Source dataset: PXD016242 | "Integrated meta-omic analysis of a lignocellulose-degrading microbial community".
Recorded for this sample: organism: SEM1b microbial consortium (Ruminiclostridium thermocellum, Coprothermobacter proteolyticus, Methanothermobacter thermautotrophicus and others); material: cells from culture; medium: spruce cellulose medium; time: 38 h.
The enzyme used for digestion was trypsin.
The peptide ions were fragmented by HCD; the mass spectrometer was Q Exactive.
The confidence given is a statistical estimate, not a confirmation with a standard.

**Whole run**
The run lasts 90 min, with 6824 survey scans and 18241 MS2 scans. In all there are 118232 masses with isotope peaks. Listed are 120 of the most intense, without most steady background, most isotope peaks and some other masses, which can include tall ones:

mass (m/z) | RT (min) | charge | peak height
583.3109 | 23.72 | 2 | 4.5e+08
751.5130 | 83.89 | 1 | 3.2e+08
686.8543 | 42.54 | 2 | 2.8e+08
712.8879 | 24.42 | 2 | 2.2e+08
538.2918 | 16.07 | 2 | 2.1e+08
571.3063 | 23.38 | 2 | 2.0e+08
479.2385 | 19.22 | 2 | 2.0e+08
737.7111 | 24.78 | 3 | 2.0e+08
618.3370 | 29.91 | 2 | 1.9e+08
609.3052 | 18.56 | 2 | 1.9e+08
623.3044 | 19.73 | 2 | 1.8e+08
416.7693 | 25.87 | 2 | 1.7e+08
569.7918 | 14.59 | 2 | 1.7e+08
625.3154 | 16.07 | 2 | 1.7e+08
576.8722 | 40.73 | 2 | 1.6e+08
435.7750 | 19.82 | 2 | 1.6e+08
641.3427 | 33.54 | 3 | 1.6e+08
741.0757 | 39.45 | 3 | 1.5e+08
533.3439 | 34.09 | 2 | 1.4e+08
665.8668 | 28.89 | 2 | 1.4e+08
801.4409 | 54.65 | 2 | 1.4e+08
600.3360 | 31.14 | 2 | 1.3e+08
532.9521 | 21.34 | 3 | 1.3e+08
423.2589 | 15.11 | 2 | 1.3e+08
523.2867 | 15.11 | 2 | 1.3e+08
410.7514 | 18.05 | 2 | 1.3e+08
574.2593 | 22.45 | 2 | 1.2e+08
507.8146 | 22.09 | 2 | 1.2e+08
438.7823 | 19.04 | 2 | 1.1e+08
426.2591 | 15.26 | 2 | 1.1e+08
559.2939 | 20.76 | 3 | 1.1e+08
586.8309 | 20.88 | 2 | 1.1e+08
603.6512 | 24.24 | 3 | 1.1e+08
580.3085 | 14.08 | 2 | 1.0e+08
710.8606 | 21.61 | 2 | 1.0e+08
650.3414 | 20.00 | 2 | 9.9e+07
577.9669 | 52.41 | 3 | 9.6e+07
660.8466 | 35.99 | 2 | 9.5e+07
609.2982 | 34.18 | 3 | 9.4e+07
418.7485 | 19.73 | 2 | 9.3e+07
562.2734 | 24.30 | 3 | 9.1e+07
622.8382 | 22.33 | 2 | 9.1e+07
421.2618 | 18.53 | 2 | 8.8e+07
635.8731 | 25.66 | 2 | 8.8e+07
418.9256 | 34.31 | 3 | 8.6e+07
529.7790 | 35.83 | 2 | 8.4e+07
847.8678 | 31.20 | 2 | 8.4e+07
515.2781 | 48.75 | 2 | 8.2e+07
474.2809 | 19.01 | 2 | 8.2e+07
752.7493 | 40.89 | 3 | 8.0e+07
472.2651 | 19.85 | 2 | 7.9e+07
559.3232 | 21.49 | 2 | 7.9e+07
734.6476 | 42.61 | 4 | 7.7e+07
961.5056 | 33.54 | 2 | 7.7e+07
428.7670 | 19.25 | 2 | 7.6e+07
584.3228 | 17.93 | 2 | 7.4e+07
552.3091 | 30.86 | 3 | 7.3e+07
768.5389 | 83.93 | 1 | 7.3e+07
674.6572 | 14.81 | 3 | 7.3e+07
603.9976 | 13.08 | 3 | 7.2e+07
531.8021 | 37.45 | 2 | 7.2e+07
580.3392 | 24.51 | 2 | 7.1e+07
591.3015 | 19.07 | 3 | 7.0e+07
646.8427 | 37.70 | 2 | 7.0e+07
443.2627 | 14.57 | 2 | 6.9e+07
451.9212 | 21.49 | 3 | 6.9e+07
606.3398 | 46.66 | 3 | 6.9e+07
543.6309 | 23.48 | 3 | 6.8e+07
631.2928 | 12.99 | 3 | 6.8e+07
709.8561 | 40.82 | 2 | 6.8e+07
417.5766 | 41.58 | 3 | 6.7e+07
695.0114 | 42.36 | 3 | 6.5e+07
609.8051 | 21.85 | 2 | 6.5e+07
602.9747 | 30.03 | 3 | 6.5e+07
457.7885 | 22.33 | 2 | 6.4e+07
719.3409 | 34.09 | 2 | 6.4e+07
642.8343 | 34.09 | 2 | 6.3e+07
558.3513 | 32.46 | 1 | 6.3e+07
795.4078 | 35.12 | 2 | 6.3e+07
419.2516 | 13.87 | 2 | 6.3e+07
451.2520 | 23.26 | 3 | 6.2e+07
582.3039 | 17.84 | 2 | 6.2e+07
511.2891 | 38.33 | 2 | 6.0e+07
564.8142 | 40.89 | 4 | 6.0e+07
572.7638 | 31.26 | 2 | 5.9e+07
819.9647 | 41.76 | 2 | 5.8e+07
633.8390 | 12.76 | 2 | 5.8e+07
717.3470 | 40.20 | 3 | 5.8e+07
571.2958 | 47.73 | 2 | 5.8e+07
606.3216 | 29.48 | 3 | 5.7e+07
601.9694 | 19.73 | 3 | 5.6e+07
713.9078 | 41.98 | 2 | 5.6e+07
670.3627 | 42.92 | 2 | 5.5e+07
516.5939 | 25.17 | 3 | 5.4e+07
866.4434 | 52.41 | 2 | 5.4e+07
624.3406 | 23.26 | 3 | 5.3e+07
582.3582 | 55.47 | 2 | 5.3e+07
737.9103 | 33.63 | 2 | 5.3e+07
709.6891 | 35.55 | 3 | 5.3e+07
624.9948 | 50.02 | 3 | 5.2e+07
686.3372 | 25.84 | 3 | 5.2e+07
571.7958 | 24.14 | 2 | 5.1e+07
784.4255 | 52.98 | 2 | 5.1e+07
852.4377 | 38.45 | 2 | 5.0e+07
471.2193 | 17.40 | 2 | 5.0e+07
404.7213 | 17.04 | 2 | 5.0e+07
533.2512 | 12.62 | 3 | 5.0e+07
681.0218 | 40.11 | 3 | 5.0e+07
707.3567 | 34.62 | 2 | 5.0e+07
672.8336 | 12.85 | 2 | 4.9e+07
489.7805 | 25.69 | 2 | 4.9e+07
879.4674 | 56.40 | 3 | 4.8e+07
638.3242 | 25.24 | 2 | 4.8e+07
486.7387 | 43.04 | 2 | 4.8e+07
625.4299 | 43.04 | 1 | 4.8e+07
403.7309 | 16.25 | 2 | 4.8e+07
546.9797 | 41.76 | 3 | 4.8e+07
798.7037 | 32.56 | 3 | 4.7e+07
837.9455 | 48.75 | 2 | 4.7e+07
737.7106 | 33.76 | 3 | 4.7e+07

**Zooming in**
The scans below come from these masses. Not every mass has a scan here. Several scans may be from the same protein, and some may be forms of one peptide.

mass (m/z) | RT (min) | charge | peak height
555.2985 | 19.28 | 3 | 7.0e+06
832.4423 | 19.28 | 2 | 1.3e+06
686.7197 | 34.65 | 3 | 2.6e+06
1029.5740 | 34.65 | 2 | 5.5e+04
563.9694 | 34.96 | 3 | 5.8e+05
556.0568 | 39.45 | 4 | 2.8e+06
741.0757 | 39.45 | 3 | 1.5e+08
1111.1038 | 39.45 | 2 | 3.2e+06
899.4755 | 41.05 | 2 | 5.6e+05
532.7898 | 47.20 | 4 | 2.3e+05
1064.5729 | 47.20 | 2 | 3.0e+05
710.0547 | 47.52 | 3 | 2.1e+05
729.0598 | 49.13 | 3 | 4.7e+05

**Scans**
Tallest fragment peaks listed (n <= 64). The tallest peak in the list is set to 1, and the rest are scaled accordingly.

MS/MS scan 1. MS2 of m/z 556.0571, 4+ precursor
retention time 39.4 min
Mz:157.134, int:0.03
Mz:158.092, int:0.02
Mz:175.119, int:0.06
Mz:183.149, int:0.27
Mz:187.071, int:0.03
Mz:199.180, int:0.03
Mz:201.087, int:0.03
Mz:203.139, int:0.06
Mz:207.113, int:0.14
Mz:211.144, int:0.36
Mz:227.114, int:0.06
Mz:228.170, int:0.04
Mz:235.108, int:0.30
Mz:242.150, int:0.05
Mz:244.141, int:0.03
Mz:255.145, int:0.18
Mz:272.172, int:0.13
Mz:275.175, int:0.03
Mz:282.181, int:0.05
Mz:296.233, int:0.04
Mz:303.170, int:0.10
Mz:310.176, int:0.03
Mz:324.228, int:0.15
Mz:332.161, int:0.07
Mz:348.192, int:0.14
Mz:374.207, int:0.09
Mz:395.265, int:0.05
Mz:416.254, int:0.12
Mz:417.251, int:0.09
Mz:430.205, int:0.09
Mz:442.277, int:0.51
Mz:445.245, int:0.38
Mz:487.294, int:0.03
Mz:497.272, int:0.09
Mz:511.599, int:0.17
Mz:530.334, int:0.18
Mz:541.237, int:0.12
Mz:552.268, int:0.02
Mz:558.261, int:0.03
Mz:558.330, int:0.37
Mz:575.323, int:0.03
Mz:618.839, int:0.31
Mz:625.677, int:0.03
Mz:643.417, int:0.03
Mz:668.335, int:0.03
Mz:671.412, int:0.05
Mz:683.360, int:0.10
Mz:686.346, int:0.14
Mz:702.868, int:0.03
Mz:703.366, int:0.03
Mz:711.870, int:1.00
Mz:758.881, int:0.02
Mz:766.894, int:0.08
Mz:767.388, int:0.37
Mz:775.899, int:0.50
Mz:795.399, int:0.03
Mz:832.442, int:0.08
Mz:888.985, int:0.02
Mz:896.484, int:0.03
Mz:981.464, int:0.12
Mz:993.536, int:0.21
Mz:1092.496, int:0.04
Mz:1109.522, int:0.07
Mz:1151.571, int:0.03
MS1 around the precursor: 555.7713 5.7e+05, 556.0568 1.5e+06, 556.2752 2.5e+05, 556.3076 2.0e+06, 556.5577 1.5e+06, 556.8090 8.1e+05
Peak identities:
* 175.119 = y1 +R
* 272.172 = y2 +P
* 442.277 = y4 +GL
* 686.346 = y6 +ED
* 896.484 = y8 +PI
* 993.536 = y9 +P
* 497.272 = y9 2+
* 575.323 = y10 2+ +R
* 618.839 = y11 2+ +S
* 683.360 = y12 2+ +E
* 711.870 = y13 2+ +G
* 775.899 = y14 2+ +Q
* 832.442 = y15 2+ +I
* 888.985 = y16 2+ +L
* 235.108 = b2 +YA
* 348.192 = b3 +L
* 445.245 = b4 +P
* 558.330 = b5 +L
* 671.412 = b6 +I
* 158.092 = y1-NH3
* 255.145 = y2-NH3
* 668.335 = y6-H2O
* 702.868 = y13-H2O 2+
* 766.894 = y14-H2O 2+
* 767.388 = y14-NH3 2+
* 207.113 = a2
* 417.251 = a4
* 530.334 = a5
* 643.417 = a6
* 183.149 = int. LP-CO
* 187.071 = int. GE
* 211.144 = int. LP
* 242.150 = int. IQ
* 244.141 = int. SR
* 282.181 = int. ALP
* 324.228 = int. LPL
* 395.265 = int. ALPL
* 430.205 = int. GESR
* 552.268 = int. PPIED
* 703.366 = y13-H2O 2+ isotope
Hits: {"YALPLIQGESRPPIEDGLPR": "99%"}
Protein: Pyrophosphate--fructose 6-phosphate 1-phosphotransferase (pfp, A3DCA6, Acetivibrio thermocellus)

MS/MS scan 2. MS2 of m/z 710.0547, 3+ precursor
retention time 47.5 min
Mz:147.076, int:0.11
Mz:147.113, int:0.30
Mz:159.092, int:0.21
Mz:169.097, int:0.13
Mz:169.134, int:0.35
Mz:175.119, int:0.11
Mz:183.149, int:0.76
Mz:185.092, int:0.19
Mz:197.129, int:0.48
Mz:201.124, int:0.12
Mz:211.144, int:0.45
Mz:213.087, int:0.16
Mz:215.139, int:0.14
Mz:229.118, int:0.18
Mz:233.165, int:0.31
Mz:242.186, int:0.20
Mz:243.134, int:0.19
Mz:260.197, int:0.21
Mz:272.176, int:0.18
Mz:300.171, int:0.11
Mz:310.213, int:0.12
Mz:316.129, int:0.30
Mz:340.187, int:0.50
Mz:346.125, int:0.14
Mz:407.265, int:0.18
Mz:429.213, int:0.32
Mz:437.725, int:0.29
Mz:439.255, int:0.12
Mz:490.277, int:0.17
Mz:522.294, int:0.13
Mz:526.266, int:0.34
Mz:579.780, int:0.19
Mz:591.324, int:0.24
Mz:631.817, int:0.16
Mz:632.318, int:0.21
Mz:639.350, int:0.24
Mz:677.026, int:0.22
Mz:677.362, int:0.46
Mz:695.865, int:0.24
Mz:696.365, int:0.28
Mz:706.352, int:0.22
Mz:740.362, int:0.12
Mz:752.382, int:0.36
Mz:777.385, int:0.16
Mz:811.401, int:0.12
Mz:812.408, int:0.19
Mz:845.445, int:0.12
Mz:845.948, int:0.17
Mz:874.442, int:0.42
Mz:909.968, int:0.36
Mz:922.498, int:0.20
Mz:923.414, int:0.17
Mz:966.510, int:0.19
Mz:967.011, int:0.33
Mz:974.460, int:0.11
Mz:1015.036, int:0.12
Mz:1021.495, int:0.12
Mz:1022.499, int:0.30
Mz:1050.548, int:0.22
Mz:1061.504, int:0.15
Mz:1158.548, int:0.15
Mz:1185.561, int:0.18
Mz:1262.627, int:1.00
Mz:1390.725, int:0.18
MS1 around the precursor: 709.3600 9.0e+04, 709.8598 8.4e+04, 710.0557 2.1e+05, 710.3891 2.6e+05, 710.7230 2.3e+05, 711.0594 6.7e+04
Peak identities:
* 147.113 = y1 +K
* 260.197 = y2 +I
* 407.265 = y3 +F
* 522.294 = y4 +D
* 752.382 = y6 +TE
* 1050.548 = y10
* 1262.627 = y12 +PD
* 631.817 = y12 2+
* 1390.725 = y13 +K
* 695.865 = y13 2+
* 845.445 = y15 2+ +WI
* 909.968 = y16 2+ +E
* 966.510 = y17 2+ +L
* 1015.036 = y18 2+ +P
* 677.026 = y18 3+
* 197.129 = b2 +VP
* 310.213 = b3 +L
* 439.255 = b4 +E
* 242.186 = y2-H2O
* 169.134 = a2
* 340.187 = int. PLE
* 346.125 = int. TED
* 429.213 = int. LEW
* 526.266 = int. PLEW
* 639.350 = int. PLEWI
* 159.092 = imm W
* 632.318 = y12 2+ isotope
* 677.362 = y18 3+ isotope
* 696.365 = y13 2+ isotope
* 845.948 = y15 2+ isotope
* 967.011 = y17 2+ isotope
Hits: {"VPLEWIKPDGAGLTEDFIK": "99%"}
Protein: Pyrophosphate--fructose 6-phosphate 1-phosphotransferase (pfp, A3DCA6, Acetivibrio thermocellus)

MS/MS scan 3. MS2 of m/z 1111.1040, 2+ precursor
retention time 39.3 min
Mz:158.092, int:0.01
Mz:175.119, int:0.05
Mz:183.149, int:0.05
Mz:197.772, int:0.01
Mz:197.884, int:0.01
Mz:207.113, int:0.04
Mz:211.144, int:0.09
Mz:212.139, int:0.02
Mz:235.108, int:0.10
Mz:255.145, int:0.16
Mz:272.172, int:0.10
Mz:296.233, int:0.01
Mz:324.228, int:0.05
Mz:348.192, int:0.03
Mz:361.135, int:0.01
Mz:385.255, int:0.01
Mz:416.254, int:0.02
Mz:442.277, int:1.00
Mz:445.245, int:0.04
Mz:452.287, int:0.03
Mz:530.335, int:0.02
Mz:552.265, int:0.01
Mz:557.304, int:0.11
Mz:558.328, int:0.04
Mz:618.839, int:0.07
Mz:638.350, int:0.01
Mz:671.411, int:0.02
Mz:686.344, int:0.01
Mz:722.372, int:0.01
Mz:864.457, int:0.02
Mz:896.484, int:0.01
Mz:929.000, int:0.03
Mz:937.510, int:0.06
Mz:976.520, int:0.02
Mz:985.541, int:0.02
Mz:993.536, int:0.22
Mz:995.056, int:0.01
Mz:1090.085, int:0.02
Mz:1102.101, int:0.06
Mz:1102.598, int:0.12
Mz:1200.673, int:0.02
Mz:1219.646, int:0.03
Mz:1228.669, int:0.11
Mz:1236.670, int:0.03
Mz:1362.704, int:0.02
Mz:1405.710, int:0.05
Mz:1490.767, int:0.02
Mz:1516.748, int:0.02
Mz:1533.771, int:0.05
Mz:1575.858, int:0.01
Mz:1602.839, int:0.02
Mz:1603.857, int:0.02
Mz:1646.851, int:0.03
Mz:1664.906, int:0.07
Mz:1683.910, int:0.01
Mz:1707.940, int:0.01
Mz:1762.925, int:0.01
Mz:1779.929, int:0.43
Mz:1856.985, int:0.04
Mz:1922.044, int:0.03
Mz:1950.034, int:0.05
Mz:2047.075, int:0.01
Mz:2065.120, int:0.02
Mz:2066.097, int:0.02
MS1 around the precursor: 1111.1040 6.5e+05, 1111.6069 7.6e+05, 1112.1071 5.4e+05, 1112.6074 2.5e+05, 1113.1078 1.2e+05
Same neutral mass as scan 1, at another charge and at about the same time. The peaks in common include scan 1's b6, y1, y2, y4, y6, y8, y9 and y11 2+.
Peak identities:
* 175.119 = y1 +R
* 272.172 = y2 +P
* 385.255 = y3 +L
* 442.277 = y4 +G
* 557.304 = y5 +D
* 686.344 = y6 +E
* 896.484 = y8 +PI
* 993.536 = y9 +P
* 1236.670 = y11 +SR
* 618.839 = y11 2+
* 937.510 = y17 2+
* 235.108 = b2 +YA
* 348.192 = b3 +L
* 445.245 = b4 +P
* 558.328 = b5 +L
* 671.411 = b6 +I
* 985.541 = b9 +QGE
* 1228.669 = b11 +SR
* 1664.906 = b15
* 1779.929 = b16 +D
* 1950.034 = b18 +GL
* 2047.075 = b19 +P
* 158.092 = y1-NH3
* 255.145 = y2-NH3
* 1219.646 = y11-NH3
* 1405.710 = y13-NH3
* 1533.771 = y14-NH3
* 1646.851 = y15-NH3
* 1856.985 = y17-NH3
* 929.000 = y17-NH3 2+
* 207.113 = a2
* 530.335 = a5
* 1200.673 = a11
* 1922.044 = a18
* 1102.101 = parent-H2O 2+
* 1102.598 = parent-NH3 2+
* 183.149 = int. LP-CO
* 211.144 = int. LP
* 324.228 = int. LPL
* 452.287 = int. PLIQ
* 552.265 = int. PPIED
* 638.350 = int. PLIQGE
Hits: {"YALPLIQGESRPPIEDGLPR": "99%"}
Protein: Pyrophosphate--fructose 6-phosphate 1-phosphotransferase (pfp, A3DCA6, Acetivibrio thermocellus)

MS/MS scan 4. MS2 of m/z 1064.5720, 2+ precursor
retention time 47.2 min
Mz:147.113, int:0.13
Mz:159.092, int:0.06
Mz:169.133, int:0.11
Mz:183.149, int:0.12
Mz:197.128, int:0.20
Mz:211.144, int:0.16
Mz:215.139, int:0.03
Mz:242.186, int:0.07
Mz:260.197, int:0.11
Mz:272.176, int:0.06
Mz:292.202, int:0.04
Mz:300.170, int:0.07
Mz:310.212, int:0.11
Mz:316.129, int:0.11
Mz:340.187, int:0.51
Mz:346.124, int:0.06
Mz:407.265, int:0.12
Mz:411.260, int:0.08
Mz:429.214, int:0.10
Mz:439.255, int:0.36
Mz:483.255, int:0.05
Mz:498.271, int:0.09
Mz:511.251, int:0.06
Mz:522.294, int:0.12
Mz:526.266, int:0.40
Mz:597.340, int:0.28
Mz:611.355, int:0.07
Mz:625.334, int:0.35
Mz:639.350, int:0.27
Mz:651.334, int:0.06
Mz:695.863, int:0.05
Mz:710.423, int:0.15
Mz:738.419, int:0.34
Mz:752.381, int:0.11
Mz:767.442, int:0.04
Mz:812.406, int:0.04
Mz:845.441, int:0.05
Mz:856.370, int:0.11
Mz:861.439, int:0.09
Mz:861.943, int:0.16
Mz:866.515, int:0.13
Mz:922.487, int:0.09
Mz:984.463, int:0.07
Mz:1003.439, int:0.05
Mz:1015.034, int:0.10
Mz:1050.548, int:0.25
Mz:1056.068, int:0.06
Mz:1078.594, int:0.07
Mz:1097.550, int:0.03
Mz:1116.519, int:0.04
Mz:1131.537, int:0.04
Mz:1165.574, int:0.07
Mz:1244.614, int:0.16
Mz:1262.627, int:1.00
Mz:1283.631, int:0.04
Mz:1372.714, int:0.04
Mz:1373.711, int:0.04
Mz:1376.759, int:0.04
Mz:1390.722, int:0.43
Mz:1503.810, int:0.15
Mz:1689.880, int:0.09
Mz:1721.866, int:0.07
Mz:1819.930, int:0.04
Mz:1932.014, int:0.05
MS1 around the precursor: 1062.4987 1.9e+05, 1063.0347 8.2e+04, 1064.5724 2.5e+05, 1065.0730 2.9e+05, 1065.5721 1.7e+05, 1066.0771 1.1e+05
The same neutral mass as scan 2, in a different charge state and at about the same time. Recurring here: scan 2's y4, y6, y10, y12, y13, y13 2+, y15 2+ and y18 2+.
Peak identities:
* 147.113 = y1 +K
* 260.197 = y2 +I
* 407.265 = y3 +F
* 522.294 = y4 +D
* 651.334 = y5 +E
* 752.381 = y6 +T
* 922.487 = y8 +GL
* 1050.548 = y10 +GA
* 1165.574 = y11 +D
* 1262.627 = y12 +P
* 1390.722 = y13 +K
* 695.863 = y13 2+
* 1503.810 = y14 +I
* 1689.880 = y15 +W
* 845.441 = y15 2+
* 1932.014 = y17 +LE
* 1015.034 = y18 2+ +P
* 197.128 = b2 +VP
* 310.212 = b3 +L
* 439.255 = b4 +E
* 625.334 = b5 +W
* 738.419 = b6 +I
* 866.515 = b7 +K
* 1078.594 = b9 +PD
* 1376.759 = b13
* 1721.866 = b16 +TED
* 861.439 = b16 2+
* 242.186 = y2-H2O
* 1244.614 = y12-H2O
* 1372.714 = y13-H2O
* 292.202 = b3-H2O
* 169.133 = a2
* 411.260 = a4
* 597.340 = a5
* 710.423 = a6
* 183.149 = int. PL-CO
* 211.144 = int. PL
* 215.139 = int. LT
* 272.176 = int. WI-CO
* 300.170 = int. WI
* 316.129 = int. EW
* 340.187 = int. PLE
* 346.124 = int. TED
* 429.214 = int. LEW
* 511.251 = int. PDGAGL
* 526.266 = int. PLEW
* 639.350 = int. PLEWI
* 767.442 = int. PLEWIK
* 159.092 = imm W
* 861.943 = b16 2+ isotope
* 1373.711 = y13-H2O isotope
Hits: {"VPLEWIKPDGAGLTEDFIK": "99%"}
Protein: Pyrophosphate--fructose 6-phosphate 1-phosphotransferase (pfp, A3DCA6, Acetivibrio thermocellus)

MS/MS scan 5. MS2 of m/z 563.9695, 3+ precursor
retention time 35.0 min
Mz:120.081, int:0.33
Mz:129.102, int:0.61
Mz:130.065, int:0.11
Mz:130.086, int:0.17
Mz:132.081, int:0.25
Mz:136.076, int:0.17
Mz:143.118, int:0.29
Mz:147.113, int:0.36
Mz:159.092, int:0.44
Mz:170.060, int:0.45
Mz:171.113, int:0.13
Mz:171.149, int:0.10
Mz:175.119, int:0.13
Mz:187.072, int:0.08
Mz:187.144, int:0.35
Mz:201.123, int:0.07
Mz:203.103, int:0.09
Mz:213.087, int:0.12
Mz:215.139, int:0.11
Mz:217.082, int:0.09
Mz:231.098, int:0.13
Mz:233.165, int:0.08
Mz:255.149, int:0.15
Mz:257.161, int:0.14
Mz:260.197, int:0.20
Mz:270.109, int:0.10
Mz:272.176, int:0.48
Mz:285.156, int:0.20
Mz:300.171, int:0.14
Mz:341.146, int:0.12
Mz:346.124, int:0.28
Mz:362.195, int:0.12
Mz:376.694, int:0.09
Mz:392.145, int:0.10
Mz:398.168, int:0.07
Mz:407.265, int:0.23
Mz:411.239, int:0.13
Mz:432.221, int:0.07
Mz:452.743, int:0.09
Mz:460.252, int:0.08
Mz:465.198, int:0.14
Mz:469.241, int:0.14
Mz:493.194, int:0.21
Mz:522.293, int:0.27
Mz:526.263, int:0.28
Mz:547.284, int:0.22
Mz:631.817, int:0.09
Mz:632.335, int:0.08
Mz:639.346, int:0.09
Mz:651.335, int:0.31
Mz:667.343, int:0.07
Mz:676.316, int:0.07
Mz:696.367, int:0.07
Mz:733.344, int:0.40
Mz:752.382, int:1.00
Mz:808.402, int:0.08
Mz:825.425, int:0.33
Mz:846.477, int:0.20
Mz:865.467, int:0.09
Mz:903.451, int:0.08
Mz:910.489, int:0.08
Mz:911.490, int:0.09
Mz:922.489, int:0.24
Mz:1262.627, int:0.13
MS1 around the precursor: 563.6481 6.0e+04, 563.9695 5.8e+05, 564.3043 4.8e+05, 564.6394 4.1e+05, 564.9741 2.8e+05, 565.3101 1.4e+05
Relative to scan 4, this peptide measures about 438.24 Da lighter. Shared peaks include scan 4's y1, y2, y3, y4, y5, y6, y8 and y12. Shifted by that mass: that scan's b6 to 300.171 (b2 here).
Peak identities:
* 147.113 = y1 +K
* 260.197 = y2 +I
* 407.265 = y3 +F
* 522.293 = y4 +D
* 651.335 = y5 +E
* 752.382 = y6 +T
* 376.694 = y6 2+
* 865.467 = y7 +L
* 922.489 = y8 +G
* 1262.627 = y12
* 631.817 = y12 2+
* 300.171 = b2 +WI
* 825.425 = b8
* 129.102 = y1-H2O
* 130.086 = y1-NH3
* 452.743 = y8-H2O 2+
* 411.239 = b3-NH3
* 808.402 = b8-NH3
* 272.176 = a2
* 143.118 = int. GL-CO
* 171.113 = int. GL
* 187.144 = int. LT-CO
* 203.103 = int. TE-CO
* 213.087 = int. PD
* 215.139 = int. LT
* 231.098 = int. TE
* 270.109 = int. PDG
* 341.146 = int. PDGA
* 346.124 = int. TED
* 392.145 = int. EDF
* 398.168 = int. PDGAG
* 493.194 = int. TEDF
* 120.081 = imm F
* 159.092 = imm W
Hits: {"WIKPDGAGLTEDFIK": "99%"}
Protein: Pyrophosphate--fructose 6-phosphate 1-phosphotransferase (pfp, A3DCA6, Acetivibrio thermocellus)

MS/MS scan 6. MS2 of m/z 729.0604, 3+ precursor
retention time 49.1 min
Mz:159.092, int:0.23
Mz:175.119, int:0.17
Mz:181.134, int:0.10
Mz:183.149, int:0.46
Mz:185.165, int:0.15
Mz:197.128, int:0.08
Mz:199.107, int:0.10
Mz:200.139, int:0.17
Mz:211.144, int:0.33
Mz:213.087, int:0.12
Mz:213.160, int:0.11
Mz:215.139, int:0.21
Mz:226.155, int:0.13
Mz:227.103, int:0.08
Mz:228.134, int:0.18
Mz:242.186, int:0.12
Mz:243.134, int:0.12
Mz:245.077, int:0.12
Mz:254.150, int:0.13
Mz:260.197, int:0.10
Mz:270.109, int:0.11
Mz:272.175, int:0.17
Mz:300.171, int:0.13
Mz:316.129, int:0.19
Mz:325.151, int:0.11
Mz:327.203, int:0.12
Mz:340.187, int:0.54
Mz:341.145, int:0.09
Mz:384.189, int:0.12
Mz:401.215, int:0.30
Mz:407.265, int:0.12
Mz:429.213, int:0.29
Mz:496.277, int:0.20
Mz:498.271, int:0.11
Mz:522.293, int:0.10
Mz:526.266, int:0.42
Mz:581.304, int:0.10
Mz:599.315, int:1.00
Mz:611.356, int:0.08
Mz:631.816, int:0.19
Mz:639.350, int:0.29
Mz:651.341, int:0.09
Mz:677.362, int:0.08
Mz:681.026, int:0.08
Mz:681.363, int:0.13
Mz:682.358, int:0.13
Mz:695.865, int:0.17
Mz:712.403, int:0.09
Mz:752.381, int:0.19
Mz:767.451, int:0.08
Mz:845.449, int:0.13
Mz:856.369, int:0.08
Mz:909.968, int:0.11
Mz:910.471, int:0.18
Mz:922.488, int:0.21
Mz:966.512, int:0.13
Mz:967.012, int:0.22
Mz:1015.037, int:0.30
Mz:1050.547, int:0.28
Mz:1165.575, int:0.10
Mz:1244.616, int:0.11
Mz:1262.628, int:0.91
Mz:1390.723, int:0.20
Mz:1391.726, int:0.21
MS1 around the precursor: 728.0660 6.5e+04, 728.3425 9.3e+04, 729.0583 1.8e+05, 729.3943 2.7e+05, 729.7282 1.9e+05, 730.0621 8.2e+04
Compared with scan 2, the neutral mass is about 57.02 Da heavier. Recurring here: scan 2's y12, y12 2+, y13, y13 2+, y15 2+, y16 2+, y17 2+ and y18 2+. Moved by the same mass: scan 2's b2 to 254.150, b4 to 496.277.
Peak identities:
* 260.197 = y2 +IK
* 407.265 = y3 +F
* 522.293 = y4 +D
* 651.341 = y5 +E
* 752.381 = y6 +T
* 922.488 = y8 +GL
* 1050.547 = y10 +GA
* 1165.575 = y11 +D
* 1262.628 = y12 +P
* 631.816 = y12 2+
* 1390.723 = y13 +K
* 695.865 = y13 2+
* 845.449 = y15 2+ +WI
* 909.968 = y16 2+ +E
* 966.512 = y17 2+ +L
* 1015.037 = y18 2+ +P
* 254.150 = b2 +(cam)-VP
* 496.277 = b4 +LE
* 682.358 = b5 +W
* 242.186 = y2-H2O
* 1244.616 = y12-H2O
* 226.155 = a2
* 270.109 = int. PDG
* 340.187 = int. PLE
* 341.145 = int. PDGA
* 429.213 = int. LEW
* 526.266 = int. PLEW
* 639.350 = int. PLEWI
* 767.451 = int. PLEWIK
* 159.092 = imm W
* 910.471 = y16 2+ isotope
* 967.012 = y17 2+ isotope
* 1391.726 = y13 isotope
Hits: {"(cam)-VPLEWIKPDGAGLTEDFIK": "85%", "another sequence or form": "15%"}
Protein: Pyrophosphate--fructose 6-phosphate 1-phosphotransferase (pfp, A3DCA6, Acetivibrio thermocellus)

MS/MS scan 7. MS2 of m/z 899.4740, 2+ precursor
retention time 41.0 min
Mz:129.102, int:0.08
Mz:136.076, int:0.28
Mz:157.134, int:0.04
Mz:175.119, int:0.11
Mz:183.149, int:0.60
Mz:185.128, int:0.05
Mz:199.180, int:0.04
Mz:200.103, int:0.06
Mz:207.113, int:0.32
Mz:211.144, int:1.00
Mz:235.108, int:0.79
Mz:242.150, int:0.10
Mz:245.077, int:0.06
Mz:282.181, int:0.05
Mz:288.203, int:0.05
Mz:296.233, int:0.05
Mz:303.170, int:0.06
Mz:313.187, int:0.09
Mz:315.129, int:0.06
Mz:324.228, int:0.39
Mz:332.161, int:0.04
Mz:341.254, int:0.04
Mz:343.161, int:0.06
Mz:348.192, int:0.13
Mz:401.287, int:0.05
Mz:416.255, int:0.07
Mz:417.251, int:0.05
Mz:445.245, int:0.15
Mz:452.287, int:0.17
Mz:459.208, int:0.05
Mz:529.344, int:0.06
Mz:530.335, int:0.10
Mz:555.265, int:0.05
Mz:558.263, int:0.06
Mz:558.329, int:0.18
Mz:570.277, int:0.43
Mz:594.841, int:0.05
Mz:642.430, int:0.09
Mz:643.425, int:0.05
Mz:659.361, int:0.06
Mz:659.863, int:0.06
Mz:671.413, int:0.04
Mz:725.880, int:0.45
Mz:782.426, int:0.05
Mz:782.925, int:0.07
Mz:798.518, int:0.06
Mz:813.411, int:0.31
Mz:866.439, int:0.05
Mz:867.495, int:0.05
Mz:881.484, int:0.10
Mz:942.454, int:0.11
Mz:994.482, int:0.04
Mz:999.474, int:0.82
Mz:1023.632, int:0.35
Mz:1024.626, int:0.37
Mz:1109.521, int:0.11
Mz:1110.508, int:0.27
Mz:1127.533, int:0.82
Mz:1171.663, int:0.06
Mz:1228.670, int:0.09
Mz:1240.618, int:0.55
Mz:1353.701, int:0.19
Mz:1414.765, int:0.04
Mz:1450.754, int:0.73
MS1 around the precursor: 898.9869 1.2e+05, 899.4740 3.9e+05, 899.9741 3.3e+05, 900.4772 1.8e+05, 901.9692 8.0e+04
Against scan 3, the neutral mass is about 423.26 Da lighter. Recurring here: scan 3's b2, b3, b4, b5, b6 and b11. Moved by the same mass, divided by the ion's charge: that scan's y9 to 570.277 (y5 here), y11 to 813.411 (y7 here), y17 2+ to 725.880 (y13 2+ here).
Peak identities:
* 570.277 = y5
* 813.411 = y7 +SR
* 942.454 = y8 +E
* 999.474 = y9 +G
* 1127.533 = y10 +Q
* 1240.618 = y11 +I
* 1353.701 = y12 +L
* 1450.754 = y13 +P
* 725.880 = y13 2+
* 782.426 = y14 2+ +L
* 235.108 = b2 +YA
* 348.192 = b3 +L
* 445.245 = b4 +P
* 558.329 = b5 +L
* 671.413 = b6 +I
* 1228.670 = b11
* 245.077 = y2-H2O
* 1109.521 = y10-H2O
* 1110.508 = y10-NH3
* 555.265 = y10-H2O 2+
* 207.113 = a2
* 417.251 = a4
* 530.335 = a5
* 157.134 = int. AL-CO
* 183.149 = int. LP-CO
* 185.128 = int. AL
* 211.144 = int. LP
* 242.150 = int. IQ
* 282.181 = int. ALP
* 315.129 = int. QGE
* 324.228 = int. LPL
* 452.287 = int. PLIQ
* 136.076 = imm Y
* 782.925 = y14 2+ isotope
Hits: {"YALPLIQGESRPPIED": "99%"}
Protein: Pyrophosphate--fructose 6-phosphate 1-phosphotransferase (pfp, A3DCA6, Acetivibrio thermocellus)

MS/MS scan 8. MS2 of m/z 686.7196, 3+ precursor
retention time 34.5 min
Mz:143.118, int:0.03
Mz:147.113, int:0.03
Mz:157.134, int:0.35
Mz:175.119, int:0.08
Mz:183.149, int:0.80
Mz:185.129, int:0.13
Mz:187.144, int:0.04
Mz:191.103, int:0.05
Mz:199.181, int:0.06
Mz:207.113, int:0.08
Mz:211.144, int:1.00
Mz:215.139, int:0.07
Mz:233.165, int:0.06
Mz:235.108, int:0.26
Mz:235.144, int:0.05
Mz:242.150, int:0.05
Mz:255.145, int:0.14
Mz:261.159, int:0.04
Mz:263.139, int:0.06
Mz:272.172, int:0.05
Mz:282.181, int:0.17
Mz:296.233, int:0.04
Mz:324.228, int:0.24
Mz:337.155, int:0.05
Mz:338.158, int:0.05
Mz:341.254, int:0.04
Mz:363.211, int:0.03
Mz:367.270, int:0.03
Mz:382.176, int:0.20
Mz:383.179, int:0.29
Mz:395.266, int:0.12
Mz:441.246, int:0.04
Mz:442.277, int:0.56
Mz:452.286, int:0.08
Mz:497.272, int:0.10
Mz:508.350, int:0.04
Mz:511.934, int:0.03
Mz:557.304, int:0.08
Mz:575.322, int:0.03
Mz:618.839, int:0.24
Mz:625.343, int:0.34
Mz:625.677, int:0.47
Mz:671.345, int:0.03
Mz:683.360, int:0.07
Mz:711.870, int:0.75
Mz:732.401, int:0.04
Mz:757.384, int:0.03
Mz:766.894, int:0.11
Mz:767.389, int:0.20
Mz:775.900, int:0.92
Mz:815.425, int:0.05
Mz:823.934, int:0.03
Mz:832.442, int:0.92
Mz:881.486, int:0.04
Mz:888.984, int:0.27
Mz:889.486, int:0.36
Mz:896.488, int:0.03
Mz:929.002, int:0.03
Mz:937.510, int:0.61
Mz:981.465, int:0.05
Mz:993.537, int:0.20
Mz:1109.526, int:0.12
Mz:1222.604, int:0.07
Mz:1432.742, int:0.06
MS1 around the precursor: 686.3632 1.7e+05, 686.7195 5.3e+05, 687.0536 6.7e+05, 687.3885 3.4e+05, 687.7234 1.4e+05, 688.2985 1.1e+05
Relative to scan 3, this peptide measures about 163.06 Da lighter. The peaks in common include that scan's y1, y2, y4, y5, y8, y9, y11 2+ and y17 2+. Moved by the same mass: that scan's b3 to 185.129 (b2 here), b4 to 282.181 (b3 here), b5 to 395.266 (b4 here), b6 to 508.350 (b5 here).
Peak identities:
* 175.119 = y1 +R
* 272.172 = y2 +P
* 442.277 = y4 +GL
* 557.304 = y5 +D
* 896.488 = y8 +PIE
* 993.537 = y9 +P
* 497.272 = y9 2+
* 575.322 = y10 2+ +R
* 618.839 = y11 2+ +S
* 683.360 = y12 2+ +E
* 711.870 = y13 2+ +G
* 775.900 = y14 2+ +Q
* 832.442 = y15 2+ +I
* 888.984 = y16 2+ +L
* 937.510 = y17 2+ +P
* 625.343 = y17 3+
* 185.129 = b2 +AL
* 282.181 = b3 +P
* 395.266 = b4 +L
* 508.350 = b5 +I
* 255.145 = y2-NH3
* 766.894 = y14-H2O 2+
* 767.389 = y14-NH3 2+
* 823.934 = y15-NH3 2+
* 929.002 = y17-NH3 2+
* 157.134 = a2
* 367.270 = a4
* 183.149 = int. LP-CO
* 211.144 = int. LP
* 242.150 = int. IQ
* 324.228 = int. LPL
* 452.286 = int. PLIQ
* 625.677 = y17 3+ isotope
* 889.486 = y16 2+ isotope
Hits: {"ALPLIQGESRPPIEDGLPR": "99%"}
Protein: Pyrophosphate--fructose 6-phosphate 1-phosphotransferase (pfp, A3DCA6, Acetivibrio thermocellus)

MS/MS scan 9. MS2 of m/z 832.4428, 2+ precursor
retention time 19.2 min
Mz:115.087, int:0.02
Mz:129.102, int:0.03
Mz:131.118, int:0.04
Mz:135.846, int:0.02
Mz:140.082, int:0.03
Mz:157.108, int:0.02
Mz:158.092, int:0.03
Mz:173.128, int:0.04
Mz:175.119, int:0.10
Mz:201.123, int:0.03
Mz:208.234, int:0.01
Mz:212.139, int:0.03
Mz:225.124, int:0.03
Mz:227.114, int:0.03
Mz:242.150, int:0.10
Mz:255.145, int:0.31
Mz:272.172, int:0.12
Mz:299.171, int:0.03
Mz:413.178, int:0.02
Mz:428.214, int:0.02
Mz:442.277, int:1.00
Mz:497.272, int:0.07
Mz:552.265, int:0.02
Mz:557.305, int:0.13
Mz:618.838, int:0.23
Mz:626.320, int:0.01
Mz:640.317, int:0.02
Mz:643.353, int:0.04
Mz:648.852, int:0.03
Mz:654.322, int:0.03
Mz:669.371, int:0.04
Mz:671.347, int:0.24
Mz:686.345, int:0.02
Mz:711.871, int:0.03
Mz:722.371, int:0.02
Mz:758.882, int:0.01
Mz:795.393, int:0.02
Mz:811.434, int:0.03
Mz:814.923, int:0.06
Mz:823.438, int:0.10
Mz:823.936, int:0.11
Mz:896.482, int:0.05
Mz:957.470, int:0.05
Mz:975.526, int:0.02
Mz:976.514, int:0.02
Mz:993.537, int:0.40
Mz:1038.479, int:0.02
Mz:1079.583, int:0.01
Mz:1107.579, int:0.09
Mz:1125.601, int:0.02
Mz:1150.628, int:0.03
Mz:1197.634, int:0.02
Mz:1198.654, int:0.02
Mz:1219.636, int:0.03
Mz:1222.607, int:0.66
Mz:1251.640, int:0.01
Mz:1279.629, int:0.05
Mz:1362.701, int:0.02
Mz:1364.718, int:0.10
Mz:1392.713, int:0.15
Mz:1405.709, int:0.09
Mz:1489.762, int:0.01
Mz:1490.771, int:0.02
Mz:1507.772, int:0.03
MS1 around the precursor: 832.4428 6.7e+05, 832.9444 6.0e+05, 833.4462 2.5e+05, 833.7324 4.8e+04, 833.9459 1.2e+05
Relative to scan 8, this peptide measures about 394.27 Da lighter. Shared peaks include scan 8's y2, y4, y5, y8, y9, y9 2+, y11 2+ and y13 2+.
Peak identities:
* 175.119 = y1 +R
* 272.172 = y2 +P
* 442.277 = y4 +GL
* 557.305 = y5 +D
* 686.345 = y6 +E
* 896.482 = y8 +PI
* 993.537 = y9 +P
* 497.272 = y9 2+
* 618.838 = y11 2+ +SR
* 711.871 = y13 2+ +GE
* 242.150 = b2 +IQ
* 299.171 = b3 +G
* 428.214 = b4 +E
* 671.347 = b6 +SR
* 1107.579 = b10
* 1222.607 = b11 +D
* 1279.629 = b12 +G
* 640.317 = b12 2+
* 1392.713 = b13 +L
* 1489.762 = b14 +P
* 157.108 = y1-H2O
* 158.092 = y1-NH3
* 255.145 = y2-NH3
* 975.526 = y9-H2O
* 976.514 = y9-NH3
* 1219.636 = y11-NH3
* 1405.709 = y13-NH3
* 225.124 = b2-NH3
* 654.322 = b6-NH3
* 643.353 = a6
* 1079.583 = a10
* 1251.640 = a12
* 1364.718 = a13
* 823.438 = parent-H2O 2+
* 823.936 = parent-NH3 2+
* 552.265 = int. PPIED
* 1490.771 = b14 isotope
Hits: {"IQGESRPPIEDGLPR": "99%"}
Protein: Pyrophosphate--fructose 6-phosphate 1-phosphotransferase (pfp, A3DCA6, Acetivibrio thermocellus)

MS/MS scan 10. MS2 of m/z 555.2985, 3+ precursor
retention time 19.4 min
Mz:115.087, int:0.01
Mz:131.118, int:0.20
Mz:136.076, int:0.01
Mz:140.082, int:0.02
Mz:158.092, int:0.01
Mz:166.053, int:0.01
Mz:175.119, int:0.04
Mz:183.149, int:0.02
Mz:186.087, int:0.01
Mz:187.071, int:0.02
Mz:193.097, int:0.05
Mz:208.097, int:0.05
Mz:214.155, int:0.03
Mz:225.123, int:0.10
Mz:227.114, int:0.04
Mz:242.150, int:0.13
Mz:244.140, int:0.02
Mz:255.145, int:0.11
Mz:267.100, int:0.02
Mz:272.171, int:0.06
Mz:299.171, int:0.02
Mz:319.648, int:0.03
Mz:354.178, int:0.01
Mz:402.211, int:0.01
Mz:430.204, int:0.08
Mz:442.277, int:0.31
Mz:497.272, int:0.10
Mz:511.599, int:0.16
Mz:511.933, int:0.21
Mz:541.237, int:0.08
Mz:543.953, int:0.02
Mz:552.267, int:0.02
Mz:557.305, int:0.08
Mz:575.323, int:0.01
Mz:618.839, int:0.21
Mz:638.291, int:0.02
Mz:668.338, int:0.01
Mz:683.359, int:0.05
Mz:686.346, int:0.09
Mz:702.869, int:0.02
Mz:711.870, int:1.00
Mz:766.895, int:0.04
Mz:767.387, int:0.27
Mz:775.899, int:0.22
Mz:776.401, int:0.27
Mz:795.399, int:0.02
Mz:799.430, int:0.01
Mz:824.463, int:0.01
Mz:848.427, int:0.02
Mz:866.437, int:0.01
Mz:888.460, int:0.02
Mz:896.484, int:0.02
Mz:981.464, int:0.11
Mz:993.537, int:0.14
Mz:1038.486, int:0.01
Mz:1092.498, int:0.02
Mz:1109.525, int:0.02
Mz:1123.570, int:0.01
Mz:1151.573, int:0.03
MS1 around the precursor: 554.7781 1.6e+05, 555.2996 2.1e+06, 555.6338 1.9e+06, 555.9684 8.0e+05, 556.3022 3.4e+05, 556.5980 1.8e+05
Same neutral mass as scan 9, in a different charge state and at about the same time. The peaks in common include scan 9's y4, y5, y6, y8, y9, y9 2+, y11 2+ and y13 2+.
Peak identities:
* 175.119 = y1 +R
* 272.171 = y2 +P
* 442.277 = y4 +GL
* 557.305 = y5 +D
* 686.346 = y6 +E
* 799.430 = y7 +I
* 896.484 = y8 +P
* 993.537 = y9 +P
* 497.272 = y9 2+
* 575.323 = y10 2+ +R
* 618.839 = y11 2+ +S
* 683.359 = y12 2+ +E
* 711.870 = y13 2+ +G
* 775.899 = y14 2+ +Q
* 242.150 = b2 +IQ
* 299.171 = b3 +G
* 158.092 = y1-NH3
* 255.145 = y2-NH3
* 668.338 = y6-H2O
* 702.869 = y13-H2O 2+
* 766.895 = y14-H2O 2+
* 767.387 = y14-NH3 2+
* 225.123 = b2-NH3
* 848.427 = b8-NH3
* 214.155 = a2
* 186.087 = int. QG
* 187.071 = int. GE
* 244.140 = int. SR
* 430.204 = int. GESR
* 552.267 = int. PPIED
* 776.401 = y14 2+ isotope
Hits: {"IQGESRPPIEDGLPR": "99%"}
Protein: Pyrophosphate--fructose 6-phosphate 1-phosphotransferase (pfp, A3DCA6, Acetivibrio thermocellus)

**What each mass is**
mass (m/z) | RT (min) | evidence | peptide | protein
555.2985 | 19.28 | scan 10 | IQGESRPPIEDGLPR | pfp
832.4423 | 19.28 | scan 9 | IQGESRPPIEDGLPR | pfp
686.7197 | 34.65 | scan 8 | ALPLIQGESRPPIEDGLPR | pfp
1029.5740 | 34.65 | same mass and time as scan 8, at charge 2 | ALPLIQGESRPPIEDGLPR | pfp
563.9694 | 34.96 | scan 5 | WIKPDGAGLTEDFIK | pfp
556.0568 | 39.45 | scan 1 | YALPLIQGESRPPIEDGLPR | pfp
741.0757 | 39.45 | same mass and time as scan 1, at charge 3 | YALPLIQGESRPPIEDGLPR | pfp
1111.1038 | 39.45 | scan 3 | YALPLIQGESRPPIEDGLPR | pfp
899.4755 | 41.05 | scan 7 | YALPLIQGESRPPIED | pfp
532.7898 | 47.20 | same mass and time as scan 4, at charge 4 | VPLEWIKPDGAGLTEDFIK | pfp
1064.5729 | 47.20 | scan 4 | VPLEWIKPDGAGLTEDFIK | pfp
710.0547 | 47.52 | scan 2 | VPLEWIKPDGAGLTEDFIK | pfp
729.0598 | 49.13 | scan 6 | (cam)-VPLEWIKPDGAGLTEDFIK | pfp

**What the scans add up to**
- Scans 1, 2, 3, 4, 5, 6, 7, 8, 9 and 10: 6 peptides of Pyrophosphate--fructose 6-phosphate 1-phosphotransferase (pfp, A3DCA6, Acetivibrio thermocellus). These scans cover residues 366-404 of its 415 residues.